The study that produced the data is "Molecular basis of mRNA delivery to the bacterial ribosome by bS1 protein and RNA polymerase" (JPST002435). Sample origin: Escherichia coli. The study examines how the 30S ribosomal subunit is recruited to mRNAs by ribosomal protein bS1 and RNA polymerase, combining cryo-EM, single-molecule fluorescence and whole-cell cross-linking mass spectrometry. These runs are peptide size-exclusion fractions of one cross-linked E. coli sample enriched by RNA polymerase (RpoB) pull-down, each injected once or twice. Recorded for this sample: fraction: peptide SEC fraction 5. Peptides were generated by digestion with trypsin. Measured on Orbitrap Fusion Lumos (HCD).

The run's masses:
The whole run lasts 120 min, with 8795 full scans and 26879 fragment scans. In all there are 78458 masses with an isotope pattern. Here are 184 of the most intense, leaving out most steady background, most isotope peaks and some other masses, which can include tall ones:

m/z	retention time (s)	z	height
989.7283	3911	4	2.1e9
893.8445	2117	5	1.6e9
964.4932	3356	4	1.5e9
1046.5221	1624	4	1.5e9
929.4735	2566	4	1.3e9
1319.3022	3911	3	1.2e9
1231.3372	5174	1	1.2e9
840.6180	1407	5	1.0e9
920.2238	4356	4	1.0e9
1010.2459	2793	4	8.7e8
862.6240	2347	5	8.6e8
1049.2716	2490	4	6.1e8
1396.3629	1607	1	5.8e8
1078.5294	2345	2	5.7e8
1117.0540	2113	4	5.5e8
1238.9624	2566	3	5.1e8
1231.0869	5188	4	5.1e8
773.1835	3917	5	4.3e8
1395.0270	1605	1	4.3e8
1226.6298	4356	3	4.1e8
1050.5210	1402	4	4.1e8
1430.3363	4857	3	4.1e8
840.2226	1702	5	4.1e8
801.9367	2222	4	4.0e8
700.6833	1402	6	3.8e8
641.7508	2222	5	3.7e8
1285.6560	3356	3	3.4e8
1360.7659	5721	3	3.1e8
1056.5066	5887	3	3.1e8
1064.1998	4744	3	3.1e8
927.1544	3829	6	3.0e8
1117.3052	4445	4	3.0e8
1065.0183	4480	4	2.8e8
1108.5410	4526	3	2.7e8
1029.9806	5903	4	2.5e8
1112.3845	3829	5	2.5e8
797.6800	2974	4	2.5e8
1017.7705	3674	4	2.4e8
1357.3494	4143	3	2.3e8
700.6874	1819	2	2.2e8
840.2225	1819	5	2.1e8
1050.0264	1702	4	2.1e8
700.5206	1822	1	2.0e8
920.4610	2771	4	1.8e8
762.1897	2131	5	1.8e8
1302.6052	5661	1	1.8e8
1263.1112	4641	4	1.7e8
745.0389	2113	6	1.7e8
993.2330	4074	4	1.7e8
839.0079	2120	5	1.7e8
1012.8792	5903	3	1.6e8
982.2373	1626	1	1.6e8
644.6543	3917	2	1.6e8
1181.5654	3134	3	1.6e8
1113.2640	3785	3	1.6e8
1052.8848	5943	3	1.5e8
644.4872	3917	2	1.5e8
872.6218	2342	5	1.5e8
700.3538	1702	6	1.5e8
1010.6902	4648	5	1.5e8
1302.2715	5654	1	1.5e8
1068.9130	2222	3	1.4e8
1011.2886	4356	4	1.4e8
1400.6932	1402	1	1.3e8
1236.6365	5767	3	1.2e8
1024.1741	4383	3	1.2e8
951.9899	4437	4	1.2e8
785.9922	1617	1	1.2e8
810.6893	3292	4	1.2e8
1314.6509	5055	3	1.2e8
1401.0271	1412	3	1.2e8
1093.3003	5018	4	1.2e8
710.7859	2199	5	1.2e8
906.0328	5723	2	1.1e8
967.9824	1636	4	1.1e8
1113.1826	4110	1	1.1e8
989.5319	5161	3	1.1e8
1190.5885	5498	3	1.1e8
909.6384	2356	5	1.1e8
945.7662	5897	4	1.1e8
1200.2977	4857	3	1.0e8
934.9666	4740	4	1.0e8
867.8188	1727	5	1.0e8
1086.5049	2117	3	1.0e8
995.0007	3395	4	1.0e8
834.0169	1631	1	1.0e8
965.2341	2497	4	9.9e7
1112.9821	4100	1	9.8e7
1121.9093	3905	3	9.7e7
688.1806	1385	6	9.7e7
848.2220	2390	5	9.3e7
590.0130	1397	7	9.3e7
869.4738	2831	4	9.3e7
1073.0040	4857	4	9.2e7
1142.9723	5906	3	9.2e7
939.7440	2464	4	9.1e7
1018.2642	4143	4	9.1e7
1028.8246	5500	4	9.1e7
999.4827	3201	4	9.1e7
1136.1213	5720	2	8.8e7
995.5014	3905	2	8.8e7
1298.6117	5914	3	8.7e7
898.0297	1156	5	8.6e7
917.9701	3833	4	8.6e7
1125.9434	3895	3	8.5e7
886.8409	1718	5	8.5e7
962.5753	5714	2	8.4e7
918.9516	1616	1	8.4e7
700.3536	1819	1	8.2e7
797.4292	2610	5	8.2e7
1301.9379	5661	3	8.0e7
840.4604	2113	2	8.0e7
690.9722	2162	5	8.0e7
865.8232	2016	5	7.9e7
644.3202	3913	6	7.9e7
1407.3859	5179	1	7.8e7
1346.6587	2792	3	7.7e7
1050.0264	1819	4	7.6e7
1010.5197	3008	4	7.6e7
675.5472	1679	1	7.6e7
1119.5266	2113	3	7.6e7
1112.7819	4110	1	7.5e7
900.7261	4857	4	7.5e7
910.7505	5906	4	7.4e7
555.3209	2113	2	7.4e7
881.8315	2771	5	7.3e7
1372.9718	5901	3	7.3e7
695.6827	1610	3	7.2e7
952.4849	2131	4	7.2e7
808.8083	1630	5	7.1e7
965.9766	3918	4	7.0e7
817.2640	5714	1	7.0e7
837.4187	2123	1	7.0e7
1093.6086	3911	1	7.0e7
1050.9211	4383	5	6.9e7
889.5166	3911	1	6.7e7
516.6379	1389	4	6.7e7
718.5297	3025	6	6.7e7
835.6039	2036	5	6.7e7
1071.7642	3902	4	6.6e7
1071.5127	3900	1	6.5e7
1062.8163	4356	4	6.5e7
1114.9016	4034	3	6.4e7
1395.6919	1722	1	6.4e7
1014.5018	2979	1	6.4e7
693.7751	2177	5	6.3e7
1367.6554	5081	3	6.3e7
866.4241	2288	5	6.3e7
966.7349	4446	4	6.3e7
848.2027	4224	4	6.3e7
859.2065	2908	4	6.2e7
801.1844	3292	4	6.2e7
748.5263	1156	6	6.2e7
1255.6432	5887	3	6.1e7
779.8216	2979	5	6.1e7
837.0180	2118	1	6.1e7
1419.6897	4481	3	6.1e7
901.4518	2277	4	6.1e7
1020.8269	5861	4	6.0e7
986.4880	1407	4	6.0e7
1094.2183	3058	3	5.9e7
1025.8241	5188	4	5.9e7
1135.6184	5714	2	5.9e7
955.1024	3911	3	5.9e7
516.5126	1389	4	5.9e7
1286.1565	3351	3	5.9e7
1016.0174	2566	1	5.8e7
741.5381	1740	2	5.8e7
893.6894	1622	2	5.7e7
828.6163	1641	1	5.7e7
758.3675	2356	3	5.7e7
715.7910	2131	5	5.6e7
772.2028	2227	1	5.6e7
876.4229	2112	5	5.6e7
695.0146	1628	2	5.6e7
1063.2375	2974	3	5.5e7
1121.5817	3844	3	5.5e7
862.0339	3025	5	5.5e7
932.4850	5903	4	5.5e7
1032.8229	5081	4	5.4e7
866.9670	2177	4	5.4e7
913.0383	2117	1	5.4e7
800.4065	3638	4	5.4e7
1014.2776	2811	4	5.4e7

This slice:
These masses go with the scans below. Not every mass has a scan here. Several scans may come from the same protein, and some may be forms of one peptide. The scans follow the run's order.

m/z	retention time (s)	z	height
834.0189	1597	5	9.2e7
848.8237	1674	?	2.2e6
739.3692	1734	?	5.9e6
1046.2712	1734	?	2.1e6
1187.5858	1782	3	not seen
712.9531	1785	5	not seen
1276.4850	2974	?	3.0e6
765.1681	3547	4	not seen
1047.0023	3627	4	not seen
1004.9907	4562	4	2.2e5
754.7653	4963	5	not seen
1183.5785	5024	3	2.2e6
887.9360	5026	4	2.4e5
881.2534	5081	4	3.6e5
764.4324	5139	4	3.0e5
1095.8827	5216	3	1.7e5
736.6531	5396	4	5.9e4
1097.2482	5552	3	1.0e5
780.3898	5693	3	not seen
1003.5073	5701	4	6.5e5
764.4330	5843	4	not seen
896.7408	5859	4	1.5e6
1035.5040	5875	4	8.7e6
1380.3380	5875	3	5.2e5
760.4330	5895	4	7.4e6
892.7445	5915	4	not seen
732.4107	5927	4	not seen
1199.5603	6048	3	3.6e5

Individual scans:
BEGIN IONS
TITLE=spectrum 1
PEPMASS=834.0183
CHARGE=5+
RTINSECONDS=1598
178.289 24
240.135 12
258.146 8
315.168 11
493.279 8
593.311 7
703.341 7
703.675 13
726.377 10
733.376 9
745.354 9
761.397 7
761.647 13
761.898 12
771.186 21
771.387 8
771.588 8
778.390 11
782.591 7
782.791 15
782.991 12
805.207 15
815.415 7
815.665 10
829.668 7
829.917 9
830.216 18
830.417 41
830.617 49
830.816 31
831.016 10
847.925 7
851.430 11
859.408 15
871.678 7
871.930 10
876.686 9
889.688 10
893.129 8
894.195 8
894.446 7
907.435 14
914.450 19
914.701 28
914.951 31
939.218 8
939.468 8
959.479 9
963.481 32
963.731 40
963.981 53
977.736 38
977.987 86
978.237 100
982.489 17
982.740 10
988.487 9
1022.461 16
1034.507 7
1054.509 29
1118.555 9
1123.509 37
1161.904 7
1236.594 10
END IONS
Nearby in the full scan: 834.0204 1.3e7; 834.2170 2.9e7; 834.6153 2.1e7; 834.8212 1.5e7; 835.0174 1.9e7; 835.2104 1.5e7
Suggested sequence: no reliable match

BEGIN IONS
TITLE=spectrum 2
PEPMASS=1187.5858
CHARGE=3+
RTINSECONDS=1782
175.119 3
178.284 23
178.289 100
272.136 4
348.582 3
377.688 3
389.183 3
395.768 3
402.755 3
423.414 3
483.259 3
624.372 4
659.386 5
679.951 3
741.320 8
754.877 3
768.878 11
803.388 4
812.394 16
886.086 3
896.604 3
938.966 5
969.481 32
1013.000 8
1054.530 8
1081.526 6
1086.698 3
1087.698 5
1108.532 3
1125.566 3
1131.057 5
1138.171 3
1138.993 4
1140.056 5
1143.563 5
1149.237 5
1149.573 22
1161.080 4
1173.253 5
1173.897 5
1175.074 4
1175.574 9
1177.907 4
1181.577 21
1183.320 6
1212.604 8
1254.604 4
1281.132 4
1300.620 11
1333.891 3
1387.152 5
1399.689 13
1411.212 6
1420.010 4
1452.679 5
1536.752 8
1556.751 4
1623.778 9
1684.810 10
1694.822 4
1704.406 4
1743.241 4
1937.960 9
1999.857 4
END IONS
Suggested sequence: DRPEQDFLGIEVHSPGVGAC[Carbamidomethyl]LASAHEEGLSNLR (strong)
Protein: tRNA (guanine-N(7)-)-methyltransferase (trmB, P0A8I6)
Fragment assignments:
175.12 → y1
659.39 → y6
1054.53 → y9
1125.57 → y10
1212.60 → y11
1556.75 → y14
1684.81 → y16
1937.96 → y19
969.48 → y19++
1013.00 → y20++
1081.53 → y21++
1131.06 → y22++
1149.24 → y32+++
272.14 → b2
741.32 → b6
1300.62 → b11
1399.69 → b12
1536.75 → b13
768.88 → b13++
1623.78 → b14
812.39 → b14++
938.97 → b17++
1175.07 → b22++
1387.15 → b26++
1108.53 → y10-NH3
803.39 → b14-H2O++
1181.58 → parent-H2O+++
1175.57 → b22++ 13C

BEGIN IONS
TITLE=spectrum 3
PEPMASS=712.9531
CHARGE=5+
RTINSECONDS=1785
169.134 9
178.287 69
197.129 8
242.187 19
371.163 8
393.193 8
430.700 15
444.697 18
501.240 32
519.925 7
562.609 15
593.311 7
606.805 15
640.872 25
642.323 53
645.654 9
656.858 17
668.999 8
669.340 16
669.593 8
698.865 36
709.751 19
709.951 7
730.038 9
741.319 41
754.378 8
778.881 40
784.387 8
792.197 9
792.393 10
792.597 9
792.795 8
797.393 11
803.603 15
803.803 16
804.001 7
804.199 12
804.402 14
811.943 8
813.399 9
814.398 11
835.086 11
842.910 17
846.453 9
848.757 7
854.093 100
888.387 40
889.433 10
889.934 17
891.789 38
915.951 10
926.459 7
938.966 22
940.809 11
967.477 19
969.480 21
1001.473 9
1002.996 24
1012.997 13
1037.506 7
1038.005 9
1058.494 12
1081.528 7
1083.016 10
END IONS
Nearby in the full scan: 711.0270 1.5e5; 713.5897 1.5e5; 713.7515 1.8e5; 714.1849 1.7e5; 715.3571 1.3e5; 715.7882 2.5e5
Same neutral mass as scan 2, in a different charge state and at about the same time. Recurring here: scan 2's b6, b17++, y19++, y20++ and y21++.
Suggested sequence: DRPEQDFLGIEVHSPGVGAC[Carbamidomethyl]LASAHEEGLSNLR (very strong)
Protein: tRNA (guanine-N(7)-)-methyltransferase (trmB, P0A8I6)
Fragment assignments:
606.81 → y11++
642.32 → y12++
698.87 → y13++
778.88 → y14++
814.40 → y15++
842.91 → y16++
969.48 → y19++
1013.00 → y20++
1081.53 → y21++
754.38 → y22+++
797.39 → y23+++
835.09 → y24+++
854.09 → y25+++
891.79 → y26+++
940.81 → y27+++
741.32 → b6
371.16 → b6++
888.39 → b7
444.70 → b7++
1001.47 → b8
501.24 → b8++
1058.49 → b9
889.43 → b16++
938.97 → b17++
967.48 → b18++
1003.00 → b19++
669.00 → b19+++
1083.02 → b20++
1037.51 → y9-NH3
889.93 → b16++ 13C

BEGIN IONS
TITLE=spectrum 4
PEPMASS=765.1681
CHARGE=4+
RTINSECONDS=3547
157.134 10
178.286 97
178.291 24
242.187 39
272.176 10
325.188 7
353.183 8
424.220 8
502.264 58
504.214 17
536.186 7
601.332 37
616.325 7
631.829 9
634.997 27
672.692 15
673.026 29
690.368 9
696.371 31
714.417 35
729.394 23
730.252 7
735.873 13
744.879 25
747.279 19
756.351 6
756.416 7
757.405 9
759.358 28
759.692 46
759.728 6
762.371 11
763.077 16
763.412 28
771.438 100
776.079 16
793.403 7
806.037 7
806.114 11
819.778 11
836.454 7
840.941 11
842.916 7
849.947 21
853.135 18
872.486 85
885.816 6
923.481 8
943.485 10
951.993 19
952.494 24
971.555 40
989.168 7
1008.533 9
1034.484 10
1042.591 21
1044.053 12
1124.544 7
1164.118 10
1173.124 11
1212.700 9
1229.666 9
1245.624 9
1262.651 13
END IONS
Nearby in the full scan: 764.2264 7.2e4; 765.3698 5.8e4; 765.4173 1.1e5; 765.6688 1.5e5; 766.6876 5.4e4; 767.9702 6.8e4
Suggested sequence: QAGIALAGGHSIDAPEPIFGLAVTGIVPTER (strong)
Protein: Selenide, water dikinase (selD, P66794)
Fragment assignments:
502.26 → y4
601.33 → y5
714.42 → y6
771.44 → y7
872.49 → y8
971.56 → y9
1042.59 → y10
1212.70 → y12
1262.65 → b14
631.83 → b14++
744.88 → b16++
793.40 → b17++
849.95 → b18++
923.48 → b19++
951.99 → b20++
1008.53 → b21++
1044.05 → b22++
353.18 → b4-NH3
424.22 → b5-NH3
1245.62 → b14-NH3
735.87 → b16-H2O++
840.94 → b18-H2O++
943.49 → b20-NH3++
1164.12 → b25-NH3++
952.49 → b20++ 13C

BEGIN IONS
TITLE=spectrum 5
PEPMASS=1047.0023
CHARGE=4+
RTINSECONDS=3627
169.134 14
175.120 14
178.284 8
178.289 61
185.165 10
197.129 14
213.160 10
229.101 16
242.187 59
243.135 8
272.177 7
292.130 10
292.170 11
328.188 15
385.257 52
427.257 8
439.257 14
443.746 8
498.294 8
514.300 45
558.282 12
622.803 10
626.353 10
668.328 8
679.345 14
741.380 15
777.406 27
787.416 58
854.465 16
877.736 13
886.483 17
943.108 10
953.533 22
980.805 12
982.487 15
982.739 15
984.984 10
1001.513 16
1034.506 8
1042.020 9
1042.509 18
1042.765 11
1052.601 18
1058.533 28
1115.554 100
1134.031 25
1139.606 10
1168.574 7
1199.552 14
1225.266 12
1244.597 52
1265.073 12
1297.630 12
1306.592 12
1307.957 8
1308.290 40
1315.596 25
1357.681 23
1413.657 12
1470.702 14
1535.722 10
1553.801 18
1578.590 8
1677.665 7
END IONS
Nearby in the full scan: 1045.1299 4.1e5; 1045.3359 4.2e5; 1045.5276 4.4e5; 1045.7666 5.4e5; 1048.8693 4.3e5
Suggested sequence: none found

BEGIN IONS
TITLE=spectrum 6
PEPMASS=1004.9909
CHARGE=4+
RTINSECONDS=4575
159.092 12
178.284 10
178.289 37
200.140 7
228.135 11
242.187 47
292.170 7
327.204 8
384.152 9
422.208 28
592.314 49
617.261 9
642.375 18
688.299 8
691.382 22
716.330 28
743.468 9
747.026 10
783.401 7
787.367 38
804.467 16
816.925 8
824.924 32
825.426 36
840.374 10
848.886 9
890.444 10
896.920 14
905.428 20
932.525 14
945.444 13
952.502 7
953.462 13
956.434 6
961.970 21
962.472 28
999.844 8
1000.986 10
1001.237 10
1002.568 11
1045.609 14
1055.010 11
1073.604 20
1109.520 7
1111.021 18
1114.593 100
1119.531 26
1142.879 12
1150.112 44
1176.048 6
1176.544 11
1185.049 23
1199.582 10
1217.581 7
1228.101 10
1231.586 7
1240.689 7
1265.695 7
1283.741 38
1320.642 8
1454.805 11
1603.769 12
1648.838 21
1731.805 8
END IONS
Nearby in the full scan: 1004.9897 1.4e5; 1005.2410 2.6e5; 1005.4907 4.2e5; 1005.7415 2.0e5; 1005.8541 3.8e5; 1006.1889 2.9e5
Suggested sequence: QVVPDYEHLHDAYELLWEMPGNDGYLQLVGIM[Oxidation]QK (strong)
Protein: Ribonucleoside-diphosphate reductase 1 subunit alpha (nrdA, P00452)
Fragment assignments:
422.21 → y3
592.31 → y5
691.38 → y6
804.47 → y7
932.53 → y8
1045.61 → y9
1265.70 → y11
1648.84 → y15
824.92 → y15++
890.44 → y16++
228.14 → b2
327.20 → b3
848.89 → b14++
905.43 → b15++
961.97 → b16++
1055.01 → b17++
1119.53 → b18++
1185.05 → b19++
1109.52 → b28+++
840.37 → b14-NH3++
896.92 → b15-NH3++
953.46 → b16-NH3++
1111.02 → b18-NH3++
1176.05 → b19-H2O++
1176.54 → b19-NH3++
200.14 → a2
384.15 → internal PGND
159.09 → immonium W
825.43 → y15++ 13C
962.47 → b16++ 13C

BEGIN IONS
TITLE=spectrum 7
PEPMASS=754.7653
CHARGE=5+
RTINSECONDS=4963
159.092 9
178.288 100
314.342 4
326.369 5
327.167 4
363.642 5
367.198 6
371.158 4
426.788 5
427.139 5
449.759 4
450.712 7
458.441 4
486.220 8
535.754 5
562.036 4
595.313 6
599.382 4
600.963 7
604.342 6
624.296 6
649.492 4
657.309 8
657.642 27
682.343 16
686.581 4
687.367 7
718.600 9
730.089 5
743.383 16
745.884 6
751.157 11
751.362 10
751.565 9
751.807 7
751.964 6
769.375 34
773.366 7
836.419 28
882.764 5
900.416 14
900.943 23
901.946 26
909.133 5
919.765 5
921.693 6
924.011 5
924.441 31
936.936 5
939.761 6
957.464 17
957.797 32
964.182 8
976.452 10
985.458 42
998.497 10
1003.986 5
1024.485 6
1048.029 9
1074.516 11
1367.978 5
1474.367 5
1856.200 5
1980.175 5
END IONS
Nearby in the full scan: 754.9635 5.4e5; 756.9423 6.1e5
Suggested sequence: SKLQLGGVFHMATDWEPYAEHMLEVMSSIDGYK (strong)
Protein: tRNA (guanine-N(7)-)-methyltransferase (trmB, P0A8I6)
Fragment assignments:
367.20 → y3
595.31 → y5
682.34 → y6
769.38 → y7
900.42 → y8
450.71 → y8++
936.94 → y16++
985.46 → y17++
657.31 → y17+++
743.38 → b14++
836.42 → b15++
900.94 → b16++
600.96 → b16+++
924.44 → b24+++
957.46 → b25+++
976.45 → y17-H2O++
751.16 → parent-H2O^5
751.36 → parent-NH3^5
159.09 → immonium W
751.57 → parent-NH3^5 13C
957.80 → b25+++ 13C

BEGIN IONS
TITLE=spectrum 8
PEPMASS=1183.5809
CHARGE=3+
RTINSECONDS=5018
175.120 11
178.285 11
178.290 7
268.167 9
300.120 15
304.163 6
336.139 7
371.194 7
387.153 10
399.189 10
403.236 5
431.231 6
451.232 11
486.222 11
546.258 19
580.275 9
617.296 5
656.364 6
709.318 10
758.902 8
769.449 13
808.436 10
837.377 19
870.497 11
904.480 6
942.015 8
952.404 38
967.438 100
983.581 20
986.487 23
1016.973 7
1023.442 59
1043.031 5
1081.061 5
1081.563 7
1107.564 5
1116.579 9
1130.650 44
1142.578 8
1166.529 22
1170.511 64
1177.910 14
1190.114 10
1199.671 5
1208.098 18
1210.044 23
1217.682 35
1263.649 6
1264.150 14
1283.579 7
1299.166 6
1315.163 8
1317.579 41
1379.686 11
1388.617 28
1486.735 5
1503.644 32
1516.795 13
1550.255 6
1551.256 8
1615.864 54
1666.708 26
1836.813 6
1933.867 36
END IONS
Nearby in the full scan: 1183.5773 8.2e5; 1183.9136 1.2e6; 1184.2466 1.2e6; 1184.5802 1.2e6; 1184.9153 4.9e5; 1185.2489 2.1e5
Suggested sequence: LLKGEDITLFSPSDVPGLYDAFFADQEEFER (very strong)
Protein: Ribonucleoside-diphosphate reductase 1 subunit alpha (nrdA, P00452)
Fragment assignments:
175.12 → y1
304.16 → y2
451.23 → y3
580.28 → y4
709.32 → y5
837.38 → y6
952.40 → y7
1023.44 → y8
1170.51 → y9
1317.58 → y10
1388.62 → y11
1503.64 → y12
1666.71 → y13
1836.81 → y15
1933.87 → y16
967.44 → y16++
1016.97 → y17++
1166.53 → y20++
1210.04 → y21++
1283.58 → y22++
656.36 → b6
769.45 → b7
870.50 → b8
983.58 → b9
1130.65 → b10
1217.68 → b11
1516.80 → b14
758.90 → b14++
1615.86 → b15
808.44 → b15++
942.02 → b18++
1081.06 → b20++
1116.58 → b21++
1190.11 → b22++
1263.65 → b23++
1299.17 → b24++
1199.67 → b11-H2O
1107.56 → b21-H2O++
1177.91 → parent-NH3+++
268.17 → internal PGL
300.12 → internal PSD
387.15 → internal QEE
399.19 → internal PSDV
431.23 → internal PGLY
546.26 → internal PGLYD
617.30 → internal PGLYDA
1081.56 → b20++ 13C
1264.15 → b23++ 13C

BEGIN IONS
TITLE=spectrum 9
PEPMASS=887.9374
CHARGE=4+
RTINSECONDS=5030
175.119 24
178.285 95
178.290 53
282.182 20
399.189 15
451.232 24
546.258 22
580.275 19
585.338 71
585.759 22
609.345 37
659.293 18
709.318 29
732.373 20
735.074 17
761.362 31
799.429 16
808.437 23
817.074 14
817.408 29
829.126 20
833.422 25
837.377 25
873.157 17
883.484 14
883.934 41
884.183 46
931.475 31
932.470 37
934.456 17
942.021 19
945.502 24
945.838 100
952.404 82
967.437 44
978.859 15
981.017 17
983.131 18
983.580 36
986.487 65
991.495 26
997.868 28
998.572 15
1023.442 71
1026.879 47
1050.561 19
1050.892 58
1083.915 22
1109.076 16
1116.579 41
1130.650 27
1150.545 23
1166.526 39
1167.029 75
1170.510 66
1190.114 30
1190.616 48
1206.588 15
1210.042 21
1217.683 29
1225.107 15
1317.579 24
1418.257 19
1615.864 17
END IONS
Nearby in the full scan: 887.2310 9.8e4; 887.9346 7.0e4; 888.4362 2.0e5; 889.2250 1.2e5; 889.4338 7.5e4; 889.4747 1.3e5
Same neutral mass as scan 8, at another charge and at about the same time. Shared peaks include that scan's y6, y7, y8, y9, y10, y16++, y20++ and y21++.
Suggested sequence: LLKGEDITLFSPSDVPGLYDAFFADQEEFER (strong)
Protein: Ribonucleoside-diphosphate reductase 1 subunit alpha (nrdA, P00452)
Fragment assignments:
175.12 → y1
451.23 → y3
580.28 → y4
709.32 → y5
837.38 → y6
952.40 → y7
1023.44 → y8
1170.51 → y9
585.76 → y9++
1317.58 → y10
659.29 → y10++
967.44 → y16++
1166.53 → y20++
1210.04 → y21++
983.58 → b9
1130.65 → b10
1217.68 → b11
609.35 → b11++
1615.86 → b15
808.44 → b15++
942.02 → b18++
1116.58 → b21++
1190.11 → b22++
799.43 → b15-H2O++
399.19 → internal PSDV
546.26 → internal PGLYD
1167.03 → y20++ 13C
1190.62 → b22++ 13C

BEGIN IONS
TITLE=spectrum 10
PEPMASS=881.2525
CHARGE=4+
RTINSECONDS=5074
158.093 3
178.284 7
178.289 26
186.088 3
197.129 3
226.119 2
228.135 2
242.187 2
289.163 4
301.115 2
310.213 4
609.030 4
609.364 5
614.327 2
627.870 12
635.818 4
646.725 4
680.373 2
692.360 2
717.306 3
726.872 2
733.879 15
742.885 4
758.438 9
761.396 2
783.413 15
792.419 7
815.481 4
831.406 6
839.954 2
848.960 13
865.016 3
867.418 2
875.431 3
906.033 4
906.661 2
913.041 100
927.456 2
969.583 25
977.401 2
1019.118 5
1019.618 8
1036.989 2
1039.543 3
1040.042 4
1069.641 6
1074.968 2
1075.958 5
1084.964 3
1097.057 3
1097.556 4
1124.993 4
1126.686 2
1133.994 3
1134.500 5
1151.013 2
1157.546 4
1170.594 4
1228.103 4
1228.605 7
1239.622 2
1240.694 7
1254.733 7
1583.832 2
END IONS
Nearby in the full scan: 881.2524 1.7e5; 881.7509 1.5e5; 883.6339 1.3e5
Suggested sequence: no peptide assigned

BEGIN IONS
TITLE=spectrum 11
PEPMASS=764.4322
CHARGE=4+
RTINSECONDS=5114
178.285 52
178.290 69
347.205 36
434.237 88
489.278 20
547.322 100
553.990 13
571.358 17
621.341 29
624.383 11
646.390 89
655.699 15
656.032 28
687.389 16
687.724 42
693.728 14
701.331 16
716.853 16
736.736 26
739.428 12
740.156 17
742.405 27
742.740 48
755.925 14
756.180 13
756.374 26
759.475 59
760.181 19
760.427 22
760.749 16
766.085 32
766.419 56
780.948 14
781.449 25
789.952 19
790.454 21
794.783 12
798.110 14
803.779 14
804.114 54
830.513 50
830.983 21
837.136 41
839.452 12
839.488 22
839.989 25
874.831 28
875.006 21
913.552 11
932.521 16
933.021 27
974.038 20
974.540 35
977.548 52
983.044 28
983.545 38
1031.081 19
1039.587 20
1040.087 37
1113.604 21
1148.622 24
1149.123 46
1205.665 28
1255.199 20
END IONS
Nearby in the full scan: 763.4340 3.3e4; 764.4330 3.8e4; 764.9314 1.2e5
Suggested sequence: KILLMHTPTVLTETVADTLM[Oxidation]ALVLSTAR (very strong)
Protein: Glyoxylate/hydroxypyruvate reductase B (tkrA, P58220) (or a close relative)
Fragment assignments:
347.21 → y3
434.24 → y4
547.32 → y5
646.39 → y6
759.48 → y7
830.51 → y8
977.55 → y9
489.28 → y9++
624.38 → b11++
739.43 → b13++
789.95 → b14++
839.49 → b15++
875.01 → b16++
932.52 → b17++
983.04 → b18++
655.70 → b18+++
1039.59 → b19++
742.41 → b20+++
1148.62 → b21++
766.09 → b21+++
803.78 → b22+++
913.55 → y9-CH4SO
780.95 → b14-H2O++
974.04 → b18-H2O++
974.54 → b18-NH3++
1031.08 → b19-NH3++
760.18 → parent-NH3++++
656.03 → b18+++ 13C
742.74 → b20+++ 13C
760.43 → parent-NH3++++ 13C
766.42 → b21+++ 13C
781.45 → b14-H2O++ 13C
790.45 → b14++ 13C
839.99 → b15++ 13C
933.02 → b17++ 13C
983.55 → b18++ 13C
1040.09 → b19++ 13C
1149.12 → b21++ 13C

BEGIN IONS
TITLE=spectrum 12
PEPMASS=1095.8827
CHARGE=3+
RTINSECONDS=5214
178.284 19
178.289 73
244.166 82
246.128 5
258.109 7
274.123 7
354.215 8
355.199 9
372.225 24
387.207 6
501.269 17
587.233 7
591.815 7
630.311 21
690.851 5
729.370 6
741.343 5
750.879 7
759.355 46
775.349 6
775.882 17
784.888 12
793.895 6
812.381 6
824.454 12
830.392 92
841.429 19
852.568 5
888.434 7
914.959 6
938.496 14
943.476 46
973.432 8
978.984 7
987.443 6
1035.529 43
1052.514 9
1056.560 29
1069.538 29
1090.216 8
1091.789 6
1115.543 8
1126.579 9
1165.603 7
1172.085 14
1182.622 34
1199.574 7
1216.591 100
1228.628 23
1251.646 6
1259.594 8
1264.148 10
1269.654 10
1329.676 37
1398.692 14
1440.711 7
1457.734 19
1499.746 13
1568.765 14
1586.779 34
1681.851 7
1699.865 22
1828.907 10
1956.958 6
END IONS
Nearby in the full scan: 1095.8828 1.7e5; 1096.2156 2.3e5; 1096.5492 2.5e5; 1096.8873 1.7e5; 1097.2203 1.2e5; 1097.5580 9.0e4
Suggested sequence: LGLPTDNLNMLSETSIEQIC[Carbamidomethyl]LIAEEEQPK (very strong)
Protein: DNA repair protein RadA (radA, P24554)
Fragment assignments:
244.17 → y2
372.23 → y3
501.27 → y4
630.31 → y5
759.36 → y6
830.39 → y7
943.48 → y8
1056.56 → y9
1216.59 → y10
1329.68 → y11
1457.73 → y12
729.37 → y12++
793.90 → y13++
1052.51 → y18++
824.45 → b8
938.50 → b9
1069.54 → b10
1182.62 → b11
1269.65 → b12
1398.69 → b13
1499.75 → b14
1586.78 → b15
1699.87 → b16
1828.91 → b17
1956.96 → b18
354.22 → y3-H2O
355.20 → y3-NH3
741.34 → y6-H2O
812.38 → y7-H2O
1199.57 → y10-NH3
1440.71 → y12-NH3
784.89 → y13-H2O++
841.43 → y14-H2O++
1165.60 → b11-NH3
1251.65 → b12-H2O
1568.77 → b15-H2O
1681.85 → b16-H2O
1090.22 → parent-NH3+++
246.13 → internal IC[Carbamidomethyl]-CO
258.11 → internal EQ
274.12 → internal IC[Carbamidomethyl]
387.21 → internal IC[Carbamidomethyl]L

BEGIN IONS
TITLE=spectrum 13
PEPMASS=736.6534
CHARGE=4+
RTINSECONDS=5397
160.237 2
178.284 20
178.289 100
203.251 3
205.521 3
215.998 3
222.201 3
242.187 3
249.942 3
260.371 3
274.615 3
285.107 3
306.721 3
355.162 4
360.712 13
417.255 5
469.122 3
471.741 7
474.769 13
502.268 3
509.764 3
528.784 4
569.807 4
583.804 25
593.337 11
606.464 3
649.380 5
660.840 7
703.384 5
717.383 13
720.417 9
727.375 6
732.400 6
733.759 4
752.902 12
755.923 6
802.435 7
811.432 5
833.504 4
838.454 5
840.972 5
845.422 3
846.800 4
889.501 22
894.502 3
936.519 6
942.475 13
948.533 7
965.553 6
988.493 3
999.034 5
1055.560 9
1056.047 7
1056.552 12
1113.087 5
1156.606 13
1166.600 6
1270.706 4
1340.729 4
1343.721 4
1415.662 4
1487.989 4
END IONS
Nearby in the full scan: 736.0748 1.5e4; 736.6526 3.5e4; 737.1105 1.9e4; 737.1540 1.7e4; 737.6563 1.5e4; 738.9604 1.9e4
Suggested sequence: LRHELALDW[Dioxidation]PGIAVALTLMDDIAHLK (strong)
Protein: Chaperone modulatory protein CbpM (cbpM, P63265)
Fragment assignments:
811.43 → y7
942.48 → y8
471.74 → y8++
1055.56 → y9
1156.61 → y10
1340.73 → y12
755.92 → y14++
840.97 → y16++
889.50 → y17++
593.34 → y17+++
1056.05 → y19++
649.38 → b5
720.42 → b6
360.71 → b6++
833.50 → b7
417.26 → b7++
948.53 → b8
474.77 → b8++
1166.60 → b9
583.80 → b9++
660.84 → b11++
717.38 → b12++
752.90 → b13++
502.27 → b13+++
802.44 → b14++
894.50 → b16++
242.19 → y2-H2O
569.81 → y10-H2O++
732.40 → parent-NH3++++
1056.55 → y19++ 13C

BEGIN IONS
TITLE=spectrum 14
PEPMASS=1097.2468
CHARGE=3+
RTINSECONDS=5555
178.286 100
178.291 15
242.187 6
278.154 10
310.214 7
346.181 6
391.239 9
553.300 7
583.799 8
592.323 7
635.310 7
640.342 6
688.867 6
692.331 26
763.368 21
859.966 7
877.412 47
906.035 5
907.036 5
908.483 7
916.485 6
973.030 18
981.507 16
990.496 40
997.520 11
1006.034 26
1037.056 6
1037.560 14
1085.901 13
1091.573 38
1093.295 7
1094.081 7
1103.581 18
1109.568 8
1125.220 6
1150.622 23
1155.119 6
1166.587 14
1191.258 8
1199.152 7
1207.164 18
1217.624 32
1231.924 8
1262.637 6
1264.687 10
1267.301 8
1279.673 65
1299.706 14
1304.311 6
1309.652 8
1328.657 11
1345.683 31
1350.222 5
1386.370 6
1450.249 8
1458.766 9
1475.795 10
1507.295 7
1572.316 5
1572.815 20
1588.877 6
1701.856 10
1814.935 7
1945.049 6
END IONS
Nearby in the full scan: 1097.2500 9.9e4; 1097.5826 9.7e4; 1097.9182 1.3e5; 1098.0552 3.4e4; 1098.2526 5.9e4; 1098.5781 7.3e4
Suggested sequence: KFLYDTNVGAGLPVIENLQNLLNAGDELMK (very strong)
Protein: Bifunctional aspartokinase/homoserine dehydrogenase 1 (thrA, P00561)
Fragment assignments:
278.15 → y2
391.24 → y3
635.31 → y5
692.33 → y6
763.37 → y7
877.41 → y8
990.50 → y9
1103.58 → y10
1217.62 → y11
1345.68 → y12
1458.77 → y13
1572.82 → y14
1701.86 → y15
1814.94 → y16
1006.03 → y18++
1155.12 → y22++
981.51 → b8
1109.57 → b10
1166.59 → b11
583.80 → b11++
1279.67 → b12
640.34 → b12++
688.87 → b13++
1475.80 → b14
1588.88 → b15
916.49 → b17++
1945.05 → b18
973.03 → b18++
1037.06 → b19++
1094.08 → b20++
1150.62 → b21++
1207.16 → b22++
1299.71 → b24++
1450.25 → b27++
1572.32 → b29++
1328.66 → y12-NH3
997.52 → y18-NH3++
1262.64 → b12-NH3
1091.57 → parent-NH3+++
310.21 → internal LPV
553.30 → internal PVIEN
1037.56 → b19++ 13C

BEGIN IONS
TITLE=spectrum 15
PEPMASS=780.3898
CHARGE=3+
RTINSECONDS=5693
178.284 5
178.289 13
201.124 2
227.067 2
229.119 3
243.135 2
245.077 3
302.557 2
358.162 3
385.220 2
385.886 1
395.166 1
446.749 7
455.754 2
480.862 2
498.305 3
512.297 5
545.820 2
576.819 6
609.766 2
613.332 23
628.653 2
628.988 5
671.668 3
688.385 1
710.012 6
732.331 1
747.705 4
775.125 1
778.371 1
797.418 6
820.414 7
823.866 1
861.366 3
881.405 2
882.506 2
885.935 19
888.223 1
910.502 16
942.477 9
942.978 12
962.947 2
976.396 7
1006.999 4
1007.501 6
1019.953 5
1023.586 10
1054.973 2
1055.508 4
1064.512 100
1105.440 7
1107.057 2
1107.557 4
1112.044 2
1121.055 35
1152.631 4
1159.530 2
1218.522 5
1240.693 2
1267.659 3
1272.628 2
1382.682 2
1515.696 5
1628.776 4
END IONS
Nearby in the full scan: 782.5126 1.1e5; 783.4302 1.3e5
Suggested sequence: none found

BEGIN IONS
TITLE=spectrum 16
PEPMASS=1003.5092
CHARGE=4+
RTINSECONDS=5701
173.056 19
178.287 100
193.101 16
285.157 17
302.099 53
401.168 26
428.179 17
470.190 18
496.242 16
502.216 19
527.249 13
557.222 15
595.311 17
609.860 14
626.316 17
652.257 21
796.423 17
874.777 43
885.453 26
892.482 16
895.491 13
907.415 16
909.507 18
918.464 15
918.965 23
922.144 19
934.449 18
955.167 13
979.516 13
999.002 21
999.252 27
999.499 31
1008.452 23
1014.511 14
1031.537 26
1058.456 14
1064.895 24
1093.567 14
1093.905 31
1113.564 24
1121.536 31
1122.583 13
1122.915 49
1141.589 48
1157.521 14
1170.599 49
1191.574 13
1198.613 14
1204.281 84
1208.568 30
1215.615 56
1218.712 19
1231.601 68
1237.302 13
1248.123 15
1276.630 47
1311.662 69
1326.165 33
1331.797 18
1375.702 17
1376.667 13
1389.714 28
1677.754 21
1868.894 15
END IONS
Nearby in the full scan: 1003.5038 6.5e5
Suggested sequence: GDEVTSGSSVMVVWEGTRPLLVEIQALVDHSMMANPR (strong)
Protein: DNA repair protein RadA (radA, P24554)
Fragment assignments:
1058.46 → y9
1157.52 → y10
1031.54 → y27+++
1093.57 → y29+++
1122.58 → y30+++
1141.59 → y31+++
1170.60 → y32+++
1204.28 → y33+++
1237.30 → y34+++
173.06 → b2
302.10 → b3
401.17 → b4
502.22 → b5
999.00 → parent-H2O++++
999.25 → parent-NH3++++
999.50 → parent-NH3++++ 13C
1093.91 → y29+++ 13C
1122.92 → y30+++ 13C

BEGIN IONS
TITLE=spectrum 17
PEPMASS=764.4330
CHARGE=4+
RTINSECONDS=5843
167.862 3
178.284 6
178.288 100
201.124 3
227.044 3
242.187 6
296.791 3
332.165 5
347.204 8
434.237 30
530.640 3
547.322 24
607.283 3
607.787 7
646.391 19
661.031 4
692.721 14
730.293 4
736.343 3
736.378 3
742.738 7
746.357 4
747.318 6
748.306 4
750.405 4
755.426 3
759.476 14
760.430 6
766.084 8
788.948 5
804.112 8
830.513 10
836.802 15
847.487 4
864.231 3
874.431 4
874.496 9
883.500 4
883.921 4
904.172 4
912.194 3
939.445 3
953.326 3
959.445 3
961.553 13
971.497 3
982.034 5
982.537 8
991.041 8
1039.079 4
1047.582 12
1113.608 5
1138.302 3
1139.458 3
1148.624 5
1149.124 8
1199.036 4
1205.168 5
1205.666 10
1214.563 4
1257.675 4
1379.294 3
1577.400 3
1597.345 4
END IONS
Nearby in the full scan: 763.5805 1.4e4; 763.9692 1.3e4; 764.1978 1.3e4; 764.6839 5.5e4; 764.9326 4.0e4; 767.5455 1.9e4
The same precursor as scan 11, but 12 min later. A modification may sit on another residue here, which would move the fragments between the two sites. Shared peaks include scan 11's b21++, b21+++, y3, y4, y5, y6, y7 and y8.
Suggested sequence: KILLM[Oxidation]HTPTVLTETVADTLMALVLSTAR (strong)
Protein: Glyoxylate/hydroxypyruvate reductase B (tkrA, P58220) (or a close relative)
Fragment assignments:
347.20 → y3
434.24 → y4
547.32 → y5
646.39 → y6
759.48 → y7
830.51 → y8
961.55 → y9
242.19 → b2
847.49 → b15++
991.04 → b18++
661.03 → b18+++
1047.58 → b19++
1148.62 → b21++
766.08 → b21+++
1205.17 → b22++
836.80 → b23+++
874.50 → b24+++
788.95 → b14-H2O++
982.03 → b18-H2O++
1039.08 → b19-NH3++
201.12 → internal TV
982.54 → b18-H2O++ 13C
1149.12 → b21++ 13C
1205.67 → b22++ 13C

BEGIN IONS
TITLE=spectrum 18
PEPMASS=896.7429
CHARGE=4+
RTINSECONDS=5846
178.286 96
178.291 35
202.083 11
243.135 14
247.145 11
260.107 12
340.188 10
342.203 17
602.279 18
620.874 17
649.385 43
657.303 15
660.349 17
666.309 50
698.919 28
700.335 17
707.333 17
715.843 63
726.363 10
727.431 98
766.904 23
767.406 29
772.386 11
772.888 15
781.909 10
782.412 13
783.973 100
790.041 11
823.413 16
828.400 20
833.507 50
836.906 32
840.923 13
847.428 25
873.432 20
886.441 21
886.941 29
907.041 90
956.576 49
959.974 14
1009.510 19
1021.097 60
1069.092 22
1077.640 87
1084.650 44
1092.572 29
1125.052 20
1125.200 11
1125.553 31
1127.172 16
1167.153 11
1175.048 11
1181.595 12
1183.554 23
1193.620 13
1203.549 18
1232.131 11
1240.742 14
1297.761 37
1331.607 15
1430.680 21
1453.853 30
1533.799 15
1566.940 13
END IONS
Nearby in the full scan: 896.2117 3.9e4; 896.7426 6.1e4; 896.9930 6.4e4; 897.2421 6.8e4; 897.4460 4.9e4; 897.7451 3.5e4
Suggested sequence: VTHQM[Oxidation]LFNTDQVIEVFVIGVGGVGGALLEQLKR (strong)
Protein: Bifunctional aspartokinase/homoserine dehydrogenase 1 (thrA, P00561)
Fragment assignments:
1084.65 → y10
1240.74 → y12
620.87 → y12++
1297.76 → y13
649.39 → y13++
698.92 → y14++
1453.85 → y15
727.43 → y15++
1566.94 → y16
783.97 → y16++
833.51 → y17++
907.04 → y18++
956.58 → y19++
1021.10 → y20++
1077.64 → y21++
1127.17 → y22++
726.36 → b6
873.43 → b7
1203.55 → b10
602.28 → b10++
1331.61 → b11
666.31 → b11++
1430.68 → b12
715.84 → b12++
772.39 → b13++
836.91 → b14++
886.44 → b15++
959.97 → b16++
1009.51 → b17++
657.30 → b11-H2O++
707.33 → b12-NH3++
828.40 → b14-NH3++
243.14 → internal IE
247.15 → internal VF
342.20 → internal VIE
772.89 → b13++ 13C
886.94 → b15++ 13C

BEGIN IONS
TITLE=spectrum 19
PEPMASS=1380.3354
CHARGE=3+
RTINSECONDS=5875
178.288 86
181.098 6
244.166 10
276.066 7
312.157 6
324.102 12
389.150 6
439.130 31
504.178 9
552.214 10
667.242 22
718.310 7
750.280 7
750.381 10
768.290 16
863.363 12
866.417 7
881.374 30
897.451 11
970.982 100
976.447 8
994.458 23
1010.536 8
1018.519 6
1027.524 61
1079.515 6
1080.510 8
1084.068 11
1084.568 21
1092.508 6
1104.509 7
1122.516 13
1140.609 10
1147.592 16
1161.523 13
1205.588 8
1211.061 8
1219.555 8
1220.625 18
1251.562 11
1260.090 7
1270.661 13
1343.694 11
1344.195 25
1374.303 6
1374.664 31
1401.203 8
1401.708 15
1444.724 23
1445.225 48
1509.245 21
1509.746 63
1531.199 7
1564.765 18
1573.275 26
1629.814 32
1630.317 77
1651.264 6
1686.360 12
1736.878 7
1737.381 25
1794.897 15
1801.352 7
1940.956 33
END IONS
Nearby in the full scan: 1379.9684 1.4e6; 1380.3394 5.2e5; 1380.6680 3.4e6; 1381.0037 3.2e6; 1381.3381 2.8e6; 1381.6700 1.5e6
Suggested sequence: YC[Carbamidomethyl]DLDTLLQESDFVC[Carbamidomethyl]LILPLTDETHHLFGAEQFAK (very strong)
Protein: Glyoxylate/hydroxypyruvate reductase B (tkrA, P58220) (or a close relative)
Fragment assignments:
750.38 → y7
897.45 → y8
1010.54 → y9
1147.59 → y10
1940.96 → y17
970.98 → y17++
1027.52 → y18++
1084.07 → y19++
1140.61 → y20++
1220.63 → y21++
1343.69 → y23++
1401.20 → y24++
1444.72 → y25++
1509.25 → y26++
1573.28 → y27++
1629.81 → y28++
1686.36 → y29++
1736.88 → y30++
324.10 → b2
439.13 → b3
552.21 → b4
667.24 → b5
768.29 → b6
881.37 → b7
994.46 → b8
1122.52 → b9
1251.56 → b10
1018.52 → y18-H2O++
1564.77 → y27-NH3++
750.28 → b6-H2O
863.36 → b7-H2O
976.45 → b8-H2O
1104.51 → b9-H2O
1374.66 → parent-NH3+++
276.07 → internal C[Carbamidomethyl]D
389.15 → internal C[Carbamidomethyl]DL
504.18 → internal C[Carbamidomethyl]DLD
1084.57 → y19++ 13C
1344.20 → y23++ 13C
1401.71 → y24++ 13C
1445.23 → y25++ 13C
1509.75 → y26++ 13C
1630.32 → y28++ 13C
1737.38 → y30++ 13C

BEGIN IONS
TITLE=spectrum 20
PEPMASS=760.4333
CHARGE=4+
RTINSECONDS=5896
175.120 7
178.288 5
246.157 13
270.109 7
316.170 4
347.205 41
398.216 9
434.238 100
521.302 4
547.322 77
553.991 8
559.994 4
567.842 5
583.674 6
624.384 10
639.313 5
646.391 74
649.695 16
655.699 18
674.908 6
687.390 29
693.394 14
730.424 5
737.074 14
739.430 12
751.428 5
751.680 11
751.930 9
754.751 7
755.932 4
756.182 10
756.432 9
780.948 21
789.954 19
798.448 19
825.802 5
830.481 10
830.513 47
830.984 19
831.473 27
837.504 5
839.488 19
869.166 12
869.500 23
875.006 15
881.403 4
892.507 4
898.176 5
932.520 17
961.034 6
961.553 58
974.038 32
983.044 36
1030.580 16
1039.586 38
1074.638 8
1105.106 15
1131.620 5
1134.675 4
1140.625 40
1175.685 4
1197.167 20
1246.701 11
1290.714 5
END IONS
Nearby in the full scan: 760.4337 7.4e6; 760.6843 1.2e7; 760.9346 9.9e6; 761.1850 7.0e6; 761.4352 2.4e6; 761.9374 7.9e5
Relative to scan 11, the neutral mass is about 16.00 Da lighter. Recurring here: that scan's b18++, b18+++, b19++, y3, y4, y5, y6 and y8. Moved by the same mass, divided by the ion's charge: scan 11's b20+++ to 737.07, b21++ to 1140.63, b22+++ to 798.45, y9 to 961.55.
Suggested sequence: KILLMHTPTVLTETVADTLMALVLSTAR (very strong)
Protein: Glyoxylate/hydroxypyruvate reductase B (tkrA, P58220) (or a close relative)
Fragment assignments:
175.12 → y1
246.16 → y2
347.21 → y3
434.24 → y4
547.32 → y5
646.39 → y6
830.51 → y8
961.55 → y9
1074.64 → y10
1175.69 → y11
1290.71 → y12
837.50 → b7
1134.68 → b10
567.84 → b10++
624.38 → b11++
674.91 → b12++
739.43 → b13++
789.95 → b14++
839.49 → b15++
559.99 → b15+++
875.01 → b16++
583.67 → b16+++
932.52 → b17++
983.04 → b18++
655.70 → b18+++
1039.59 → b19++
693.39 → b19+++
1105.11 → b20++
737.07 → b20+++
1140.63 → b21++
1197.17 → b22++
798.45 → b22+++
1246.70 → b23++
831.47 → b23+++
869.17 → b24+++
898.18 → b25+++
730.42 → b13-H2O++
780.95 → b14-H2O++
830.48 → b15-H2O++
974.04 → b18-H2O++
1030.58 → b19-H2O++
1131.62 → b21-H2O++
755.93 → parent-H2O++++
756.18 → parent-NH3++++
316.17 → internal LMA
756.43 → parent-NH3++++ 13C
830.98 → b15-H2O++ 13C
869.50 → b24+++ 13C

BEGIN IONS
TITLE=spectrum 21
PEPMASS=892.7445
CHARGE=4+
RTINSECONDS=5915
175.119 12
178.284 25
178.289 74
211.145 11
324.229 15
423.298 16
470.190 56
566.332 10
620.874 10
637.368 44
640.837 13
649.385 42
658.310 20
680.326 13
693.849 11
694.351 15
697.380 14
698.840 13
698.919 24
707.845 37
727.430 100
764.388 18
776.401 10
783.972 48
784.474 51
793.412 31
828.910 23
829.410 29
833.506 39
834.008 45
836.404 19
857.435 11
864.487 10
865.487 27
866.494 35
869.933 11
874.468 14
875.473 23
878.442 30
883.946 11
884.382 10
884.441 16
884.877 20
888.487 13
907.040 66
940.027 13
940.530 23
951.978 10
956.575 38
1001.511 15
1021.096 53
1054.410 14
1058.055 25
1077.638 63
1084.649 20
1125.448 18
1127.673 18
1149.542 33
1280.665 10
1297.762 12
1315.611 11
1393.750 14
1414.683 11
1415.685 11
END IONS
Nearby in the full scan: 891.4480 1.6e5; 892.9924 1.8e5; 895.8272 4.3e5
Compared with scan 18, the neutral mass is about 15.99 Da lighter. Shared peaks include scan 18's y14++, y15++, y16++, y17++, y18++, y19++, y20++ and y21++. Shifted by that mass, divided by the ion's charge: scan 18's b7 to 857.44, b11 to 1315.61, b11++ to 658.31, b12 to 1414.68, b12++ to 707.85.
Suggested sequence: VTHQMLFNTDQVIEVFVIGVGGVGGALLEQLKR (strong)
Protein: Bifunctional aspartokinase/homoserine dehydrogenase 1 (thrA, P00561)
Fragment assignments:
175.12 → y1
1084.65 → y10
620.87 → y12++
1297.76 → y13
649.39 → y13++
698.92 → y14++
727.43 → y15++
783.97 → y16++
833.51 → y17++
907.04 → y18++
956.58 → y19++
1021.10 → y20++
1077.64 → y21++
866.49 → y25+++
857.44 → b7
1315.61 → b11
658.31 → b11++
1414.68 → b12
707.85 → b12++
764.39 → b13++
828.91 → b14++
878.44 → b15++
951.98 → b16++
1001.51 → b17++
1058.06 → b18++
698.84 → b12-H2O++
869.93 → b15-NH3++
888.49 → parent-NH3++++
784.47 → y16++ 13C
829.41 → b14++ 13C
834.01 → y17++ 13C
1415.69 → b12 13C

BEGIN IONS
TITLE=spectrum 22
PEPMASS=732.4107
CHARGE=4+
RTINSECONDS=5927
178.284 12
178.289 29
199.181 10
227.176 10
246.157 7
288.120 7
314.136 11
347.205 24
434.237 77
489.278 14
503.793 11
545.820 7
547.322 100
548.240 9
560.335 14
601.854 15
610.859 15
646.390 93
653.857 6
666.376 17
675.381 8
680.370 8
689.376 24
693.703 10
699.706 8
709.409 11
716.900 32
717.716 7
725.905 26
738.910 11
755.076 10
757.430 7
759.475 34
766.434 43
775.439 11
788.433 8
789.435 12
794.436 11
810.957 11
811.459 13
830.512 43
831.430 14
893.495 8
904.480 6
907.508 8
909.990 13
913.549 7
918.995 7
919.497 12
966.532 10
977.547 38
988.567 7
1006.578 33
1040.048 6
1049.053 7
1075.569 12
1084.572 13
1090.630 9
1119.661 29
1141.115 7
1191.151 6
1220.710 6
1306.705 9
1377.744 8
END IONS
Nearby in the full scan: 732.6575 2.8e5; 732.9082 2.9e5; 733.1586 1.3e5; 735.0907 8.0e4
Compared with scan 11, this peptide measures about 128.09 Da lighter. Recurring here: that scan's y3, y4, y5, y6, y7, y8, y9 and y9++. Moved by the same mass, divided by the ion's charge: that scan's b11++ to 560.34 (b10++ here), b13++ to 675.38 (b12++ here), b14++ to 725.91 (b13++ here), b15++ to 775.44 (b14++ here), b16++ to 810.96 (b15++ here).
Suggested sequence: ILLMHTPTVLTETVADTLM[Oxidation]ALVLSTAR (very strong)
Protein: Glyoxylate/hydroxypyruvate reductase B (tkrA, P58220) (or a close relative)
Fragment assignments:
246.16 → y2
347.21 → y3
434.24 → y4
547.32 → y5
646.39 → y6
759.48 → y7
830.51 → y8
977.55 → y9
489.28 → y9++
1090.63 → y10
545.82 → y10++
1306.71 → y12
653.86 → y12++
1377.74 → y13
689.38 → y13++
738.91 → y14++
789.44 → y15++
904.48 → y17++
227.18 → b2
709.41 → b6
907.51 → b8
1006.58 → b9
503.79 → b9++
1119.66 → b10
560.34 → b10++
1220.71 → b11
610.86 → b11++
675.38 → b12++
725.91 → b13++
775.44 → b14++
810.96 → b15++
919.00 → b17++
1049.05 → b19++
1084.57 → b20++
1141.12 → b21++
913.55 → y9-CH4SO
680.37 → y13-H2O++
757.43 → y15-CH4SO++
988.57 → b9-H2O
601.85 → b11-H2O++
666.38 → b12-H2O++
716.90 → b13-H2O++
766.43 → b14-H2O++
909.99 → b17-H2O++
966.53 → b18-H2O++
1040.05 → b19-H2O++
1075.57 → b20-H2O++
199.18 → a2
288.12 → internal ADT
811.46 → b15++ 13C
919.50 → b17++ 13C

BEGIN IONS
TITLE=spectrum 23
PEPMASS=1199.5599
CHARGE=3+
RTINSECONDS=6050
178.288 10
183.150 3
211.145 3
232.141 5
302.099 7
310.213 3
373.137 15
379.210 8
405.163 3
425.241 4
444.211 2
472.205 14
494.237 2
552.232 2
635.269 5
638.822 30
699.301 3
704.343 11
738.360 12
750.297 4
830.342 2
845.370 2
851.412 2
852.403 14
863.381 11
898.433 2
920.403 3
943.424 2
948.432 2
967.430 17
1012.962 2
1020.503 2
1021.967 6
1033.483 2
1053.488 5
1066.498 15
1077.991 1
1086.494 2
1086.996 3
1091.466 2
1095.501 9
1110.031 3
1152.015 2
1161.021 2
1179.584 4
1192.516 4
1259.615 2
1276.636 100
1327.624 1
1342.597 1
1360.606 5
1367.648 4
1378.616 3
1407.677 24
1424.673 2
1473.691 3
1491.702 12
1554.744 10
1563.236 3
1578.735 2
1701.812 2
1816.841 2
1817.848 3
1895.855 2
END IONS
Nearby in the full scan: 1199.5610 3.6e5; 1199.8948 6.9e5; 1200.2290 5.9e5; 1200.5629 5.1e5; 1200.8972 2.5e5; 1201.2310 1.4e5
Suggested sequence: DDAAVYDLGNGTSVISTTDFFMPIVDNPFDFGR (very strong)
Protein: Selenide, water dikinase (selD, P66794)
Fragment assignments:
232.14 → y2
379.21 → y3
494.24 → y4
738.36 → y6
852.40 → y7
967.43 → y8
1066.50 → y9
1179.58 → y10
1276.64 → y11
638.82 → y11++
1407.68 → y12
704.34 → y12++
1554.74 → y13
1701.81 → y14
851.41 → y14++
1816.84 → y15
1053.49 → y18++
1110.03 → y19++
1367.65 → y25++
1563.24 → y28++
302.10 → b3
373.14 → b4
472.21 → b5
635.27 → b6
750.30 → b7
863.38 → b8
920.40 → b9
1091.47 → b11
1192.52 → b12
1378.62 → b14
1491.70 → b15
1578.74 → b16
1895.86 → b19
1259.62 → y11-NH3
845.37 → b8-H2O
1360.61 → b14-H2O
1473.69 → b15-H2O
444.21 → a5
183.15 → internal PI-CO
211.15 → internal PI
310.21 → internal PIV
405.16 → internal STTD
425.24 → internal PIVD
1817.85 → y15 13C

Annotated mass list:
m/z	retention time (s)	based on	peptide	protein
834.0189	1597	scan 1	unknown	-
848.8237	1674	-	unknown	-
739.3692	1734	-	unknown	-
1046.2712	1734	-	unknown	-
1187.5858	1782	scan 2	DRPEQDFLGIEVHSPGVGAC[Carbamidomethyl]LASAHEEGLSNLR	trmB
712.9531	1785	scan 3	DRPEQDFLGIEVHSPGVGAC[Carbamidomethyl]LASAHEEGLSNLR	trmB
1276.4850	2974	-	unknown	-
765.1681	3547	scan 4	QAGIALAGGHSIDAPEPIFGLAVTGIVPTER	selD
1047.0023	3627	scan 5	unknown	-
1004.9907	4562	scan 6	QVVPDYEHLHDAYELLWEMPGNDGYLQLVGIM[Oxidation]QK	nrdA
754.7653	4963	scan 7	SKLQLGGVFHMATDWEPYAEHMLEVMSSIDGYK	trmB
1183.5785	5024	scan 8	LLKGEDITLFSPSDVPGLYDAFFADQEEFER	nrdA
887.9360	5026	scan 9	LLKGEDITLFSPSDVPGLYDAFFADQEEFER	nrdA
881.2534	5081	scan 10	unknown	-
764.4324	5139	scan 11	KILLMHTPTVLTETVADTLM[Oxidation]ALVLSTAR	tkrA (or a close relative)
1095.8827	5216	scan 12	LGLPTDNLNMLSETSIEQIC[Carbamidomethyl]LIAEEEQPK	radA
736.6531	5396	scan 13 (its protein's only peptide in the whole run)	LRHELALDW[Dioxidation]PGIAVALTLMDDIAHLK	cbpM (rests on one peptide)
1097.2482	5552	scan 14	KFLYDTNVGAGLPVIENLQNLLNAGDELMK	thrA
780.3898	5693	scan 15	unknown	-
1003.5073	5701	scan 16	GDEVTSGSSVMVVWEGTRPLLVEIQALVDHSMMANPR	radA
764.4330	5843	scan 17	KILLM[Oxidation]HTPTVLTETVADTLMALVLSTAR	tkrA (or a close relative)
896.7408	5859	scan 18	VTHQM[Oxidation]LFNTDQVIEVFVIGVGGVGGALLEQLKR	thrA
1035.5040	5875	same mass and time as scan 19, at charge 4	YC[Carbamidomethyl]DLDTLLQESDFVC[Carbamidomethyl]LILPLTDETHHLFGAEQFAK	tkrA (or a close relative)
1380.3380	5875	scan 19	YC[Carbamidomethyl]DLDTLLQESDFVC[Carbamidomethyl]LILPLTDETHHLFGAEQFAK	tkrA (or a close relative)
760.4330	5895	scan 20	KILLMHTPTVLTETVADTLMALVLSTAR	tkrA (or a close relative)
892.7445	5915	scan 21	VTHQMLFNTDQVIEVFVIGVGGVGGALLEQLKR	thrA
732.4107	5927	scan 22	ILLMHTPTVLTETVADTLM[Oxidation]ALVLSTAR	tkrA (or a close relative)
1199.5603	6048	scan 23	DDAAVYDLGNGTSVISTTDFFMPIVDNPFDFGR	selD

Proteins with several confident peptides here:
- Scans 2, 3 and 7: 2 peptides of tRNA (guanine-N(7)-)-methyltransferase (trmB, P0A8I6). These scans cover residues 84-116 and 167-199 of its 239 residues.
- Scans 4 and 23: 2 peptides of Selenide, water dikinase (selD, P66794). These scans cover residues 50-82 and 131-161 of its 347 residues.
- Scans 6, 8 and 9: 2 peptides of Ribonucleoside-diphosphate reductase 1 subunit alpha (nrdA, P00452). These scans cover residues 347-377 and 654-687 of its 761 residues.
- Scans 11, 17, 19, 20 and 22: 3 peptides of Glyoxylate/hydroxypyruvate reductase B (tkrA, P58220). These scans cover residues 89-116 and 191-225 of its 324 residues. Each could also come from a close relative.
- Scans 12 and 16: 2 peptides of DNA repair protein RadA (radA, P24554). These scans cover residues 144-172 and 291-327 of its 460 residues.
- Scans 14, 18 and 21: 2 peptides of Bifunctional aspartokinase/homoserine dehydrogenase 1 (thrA, P00561). These scans cover residues 454-486 and 602-631 of its 820 residues.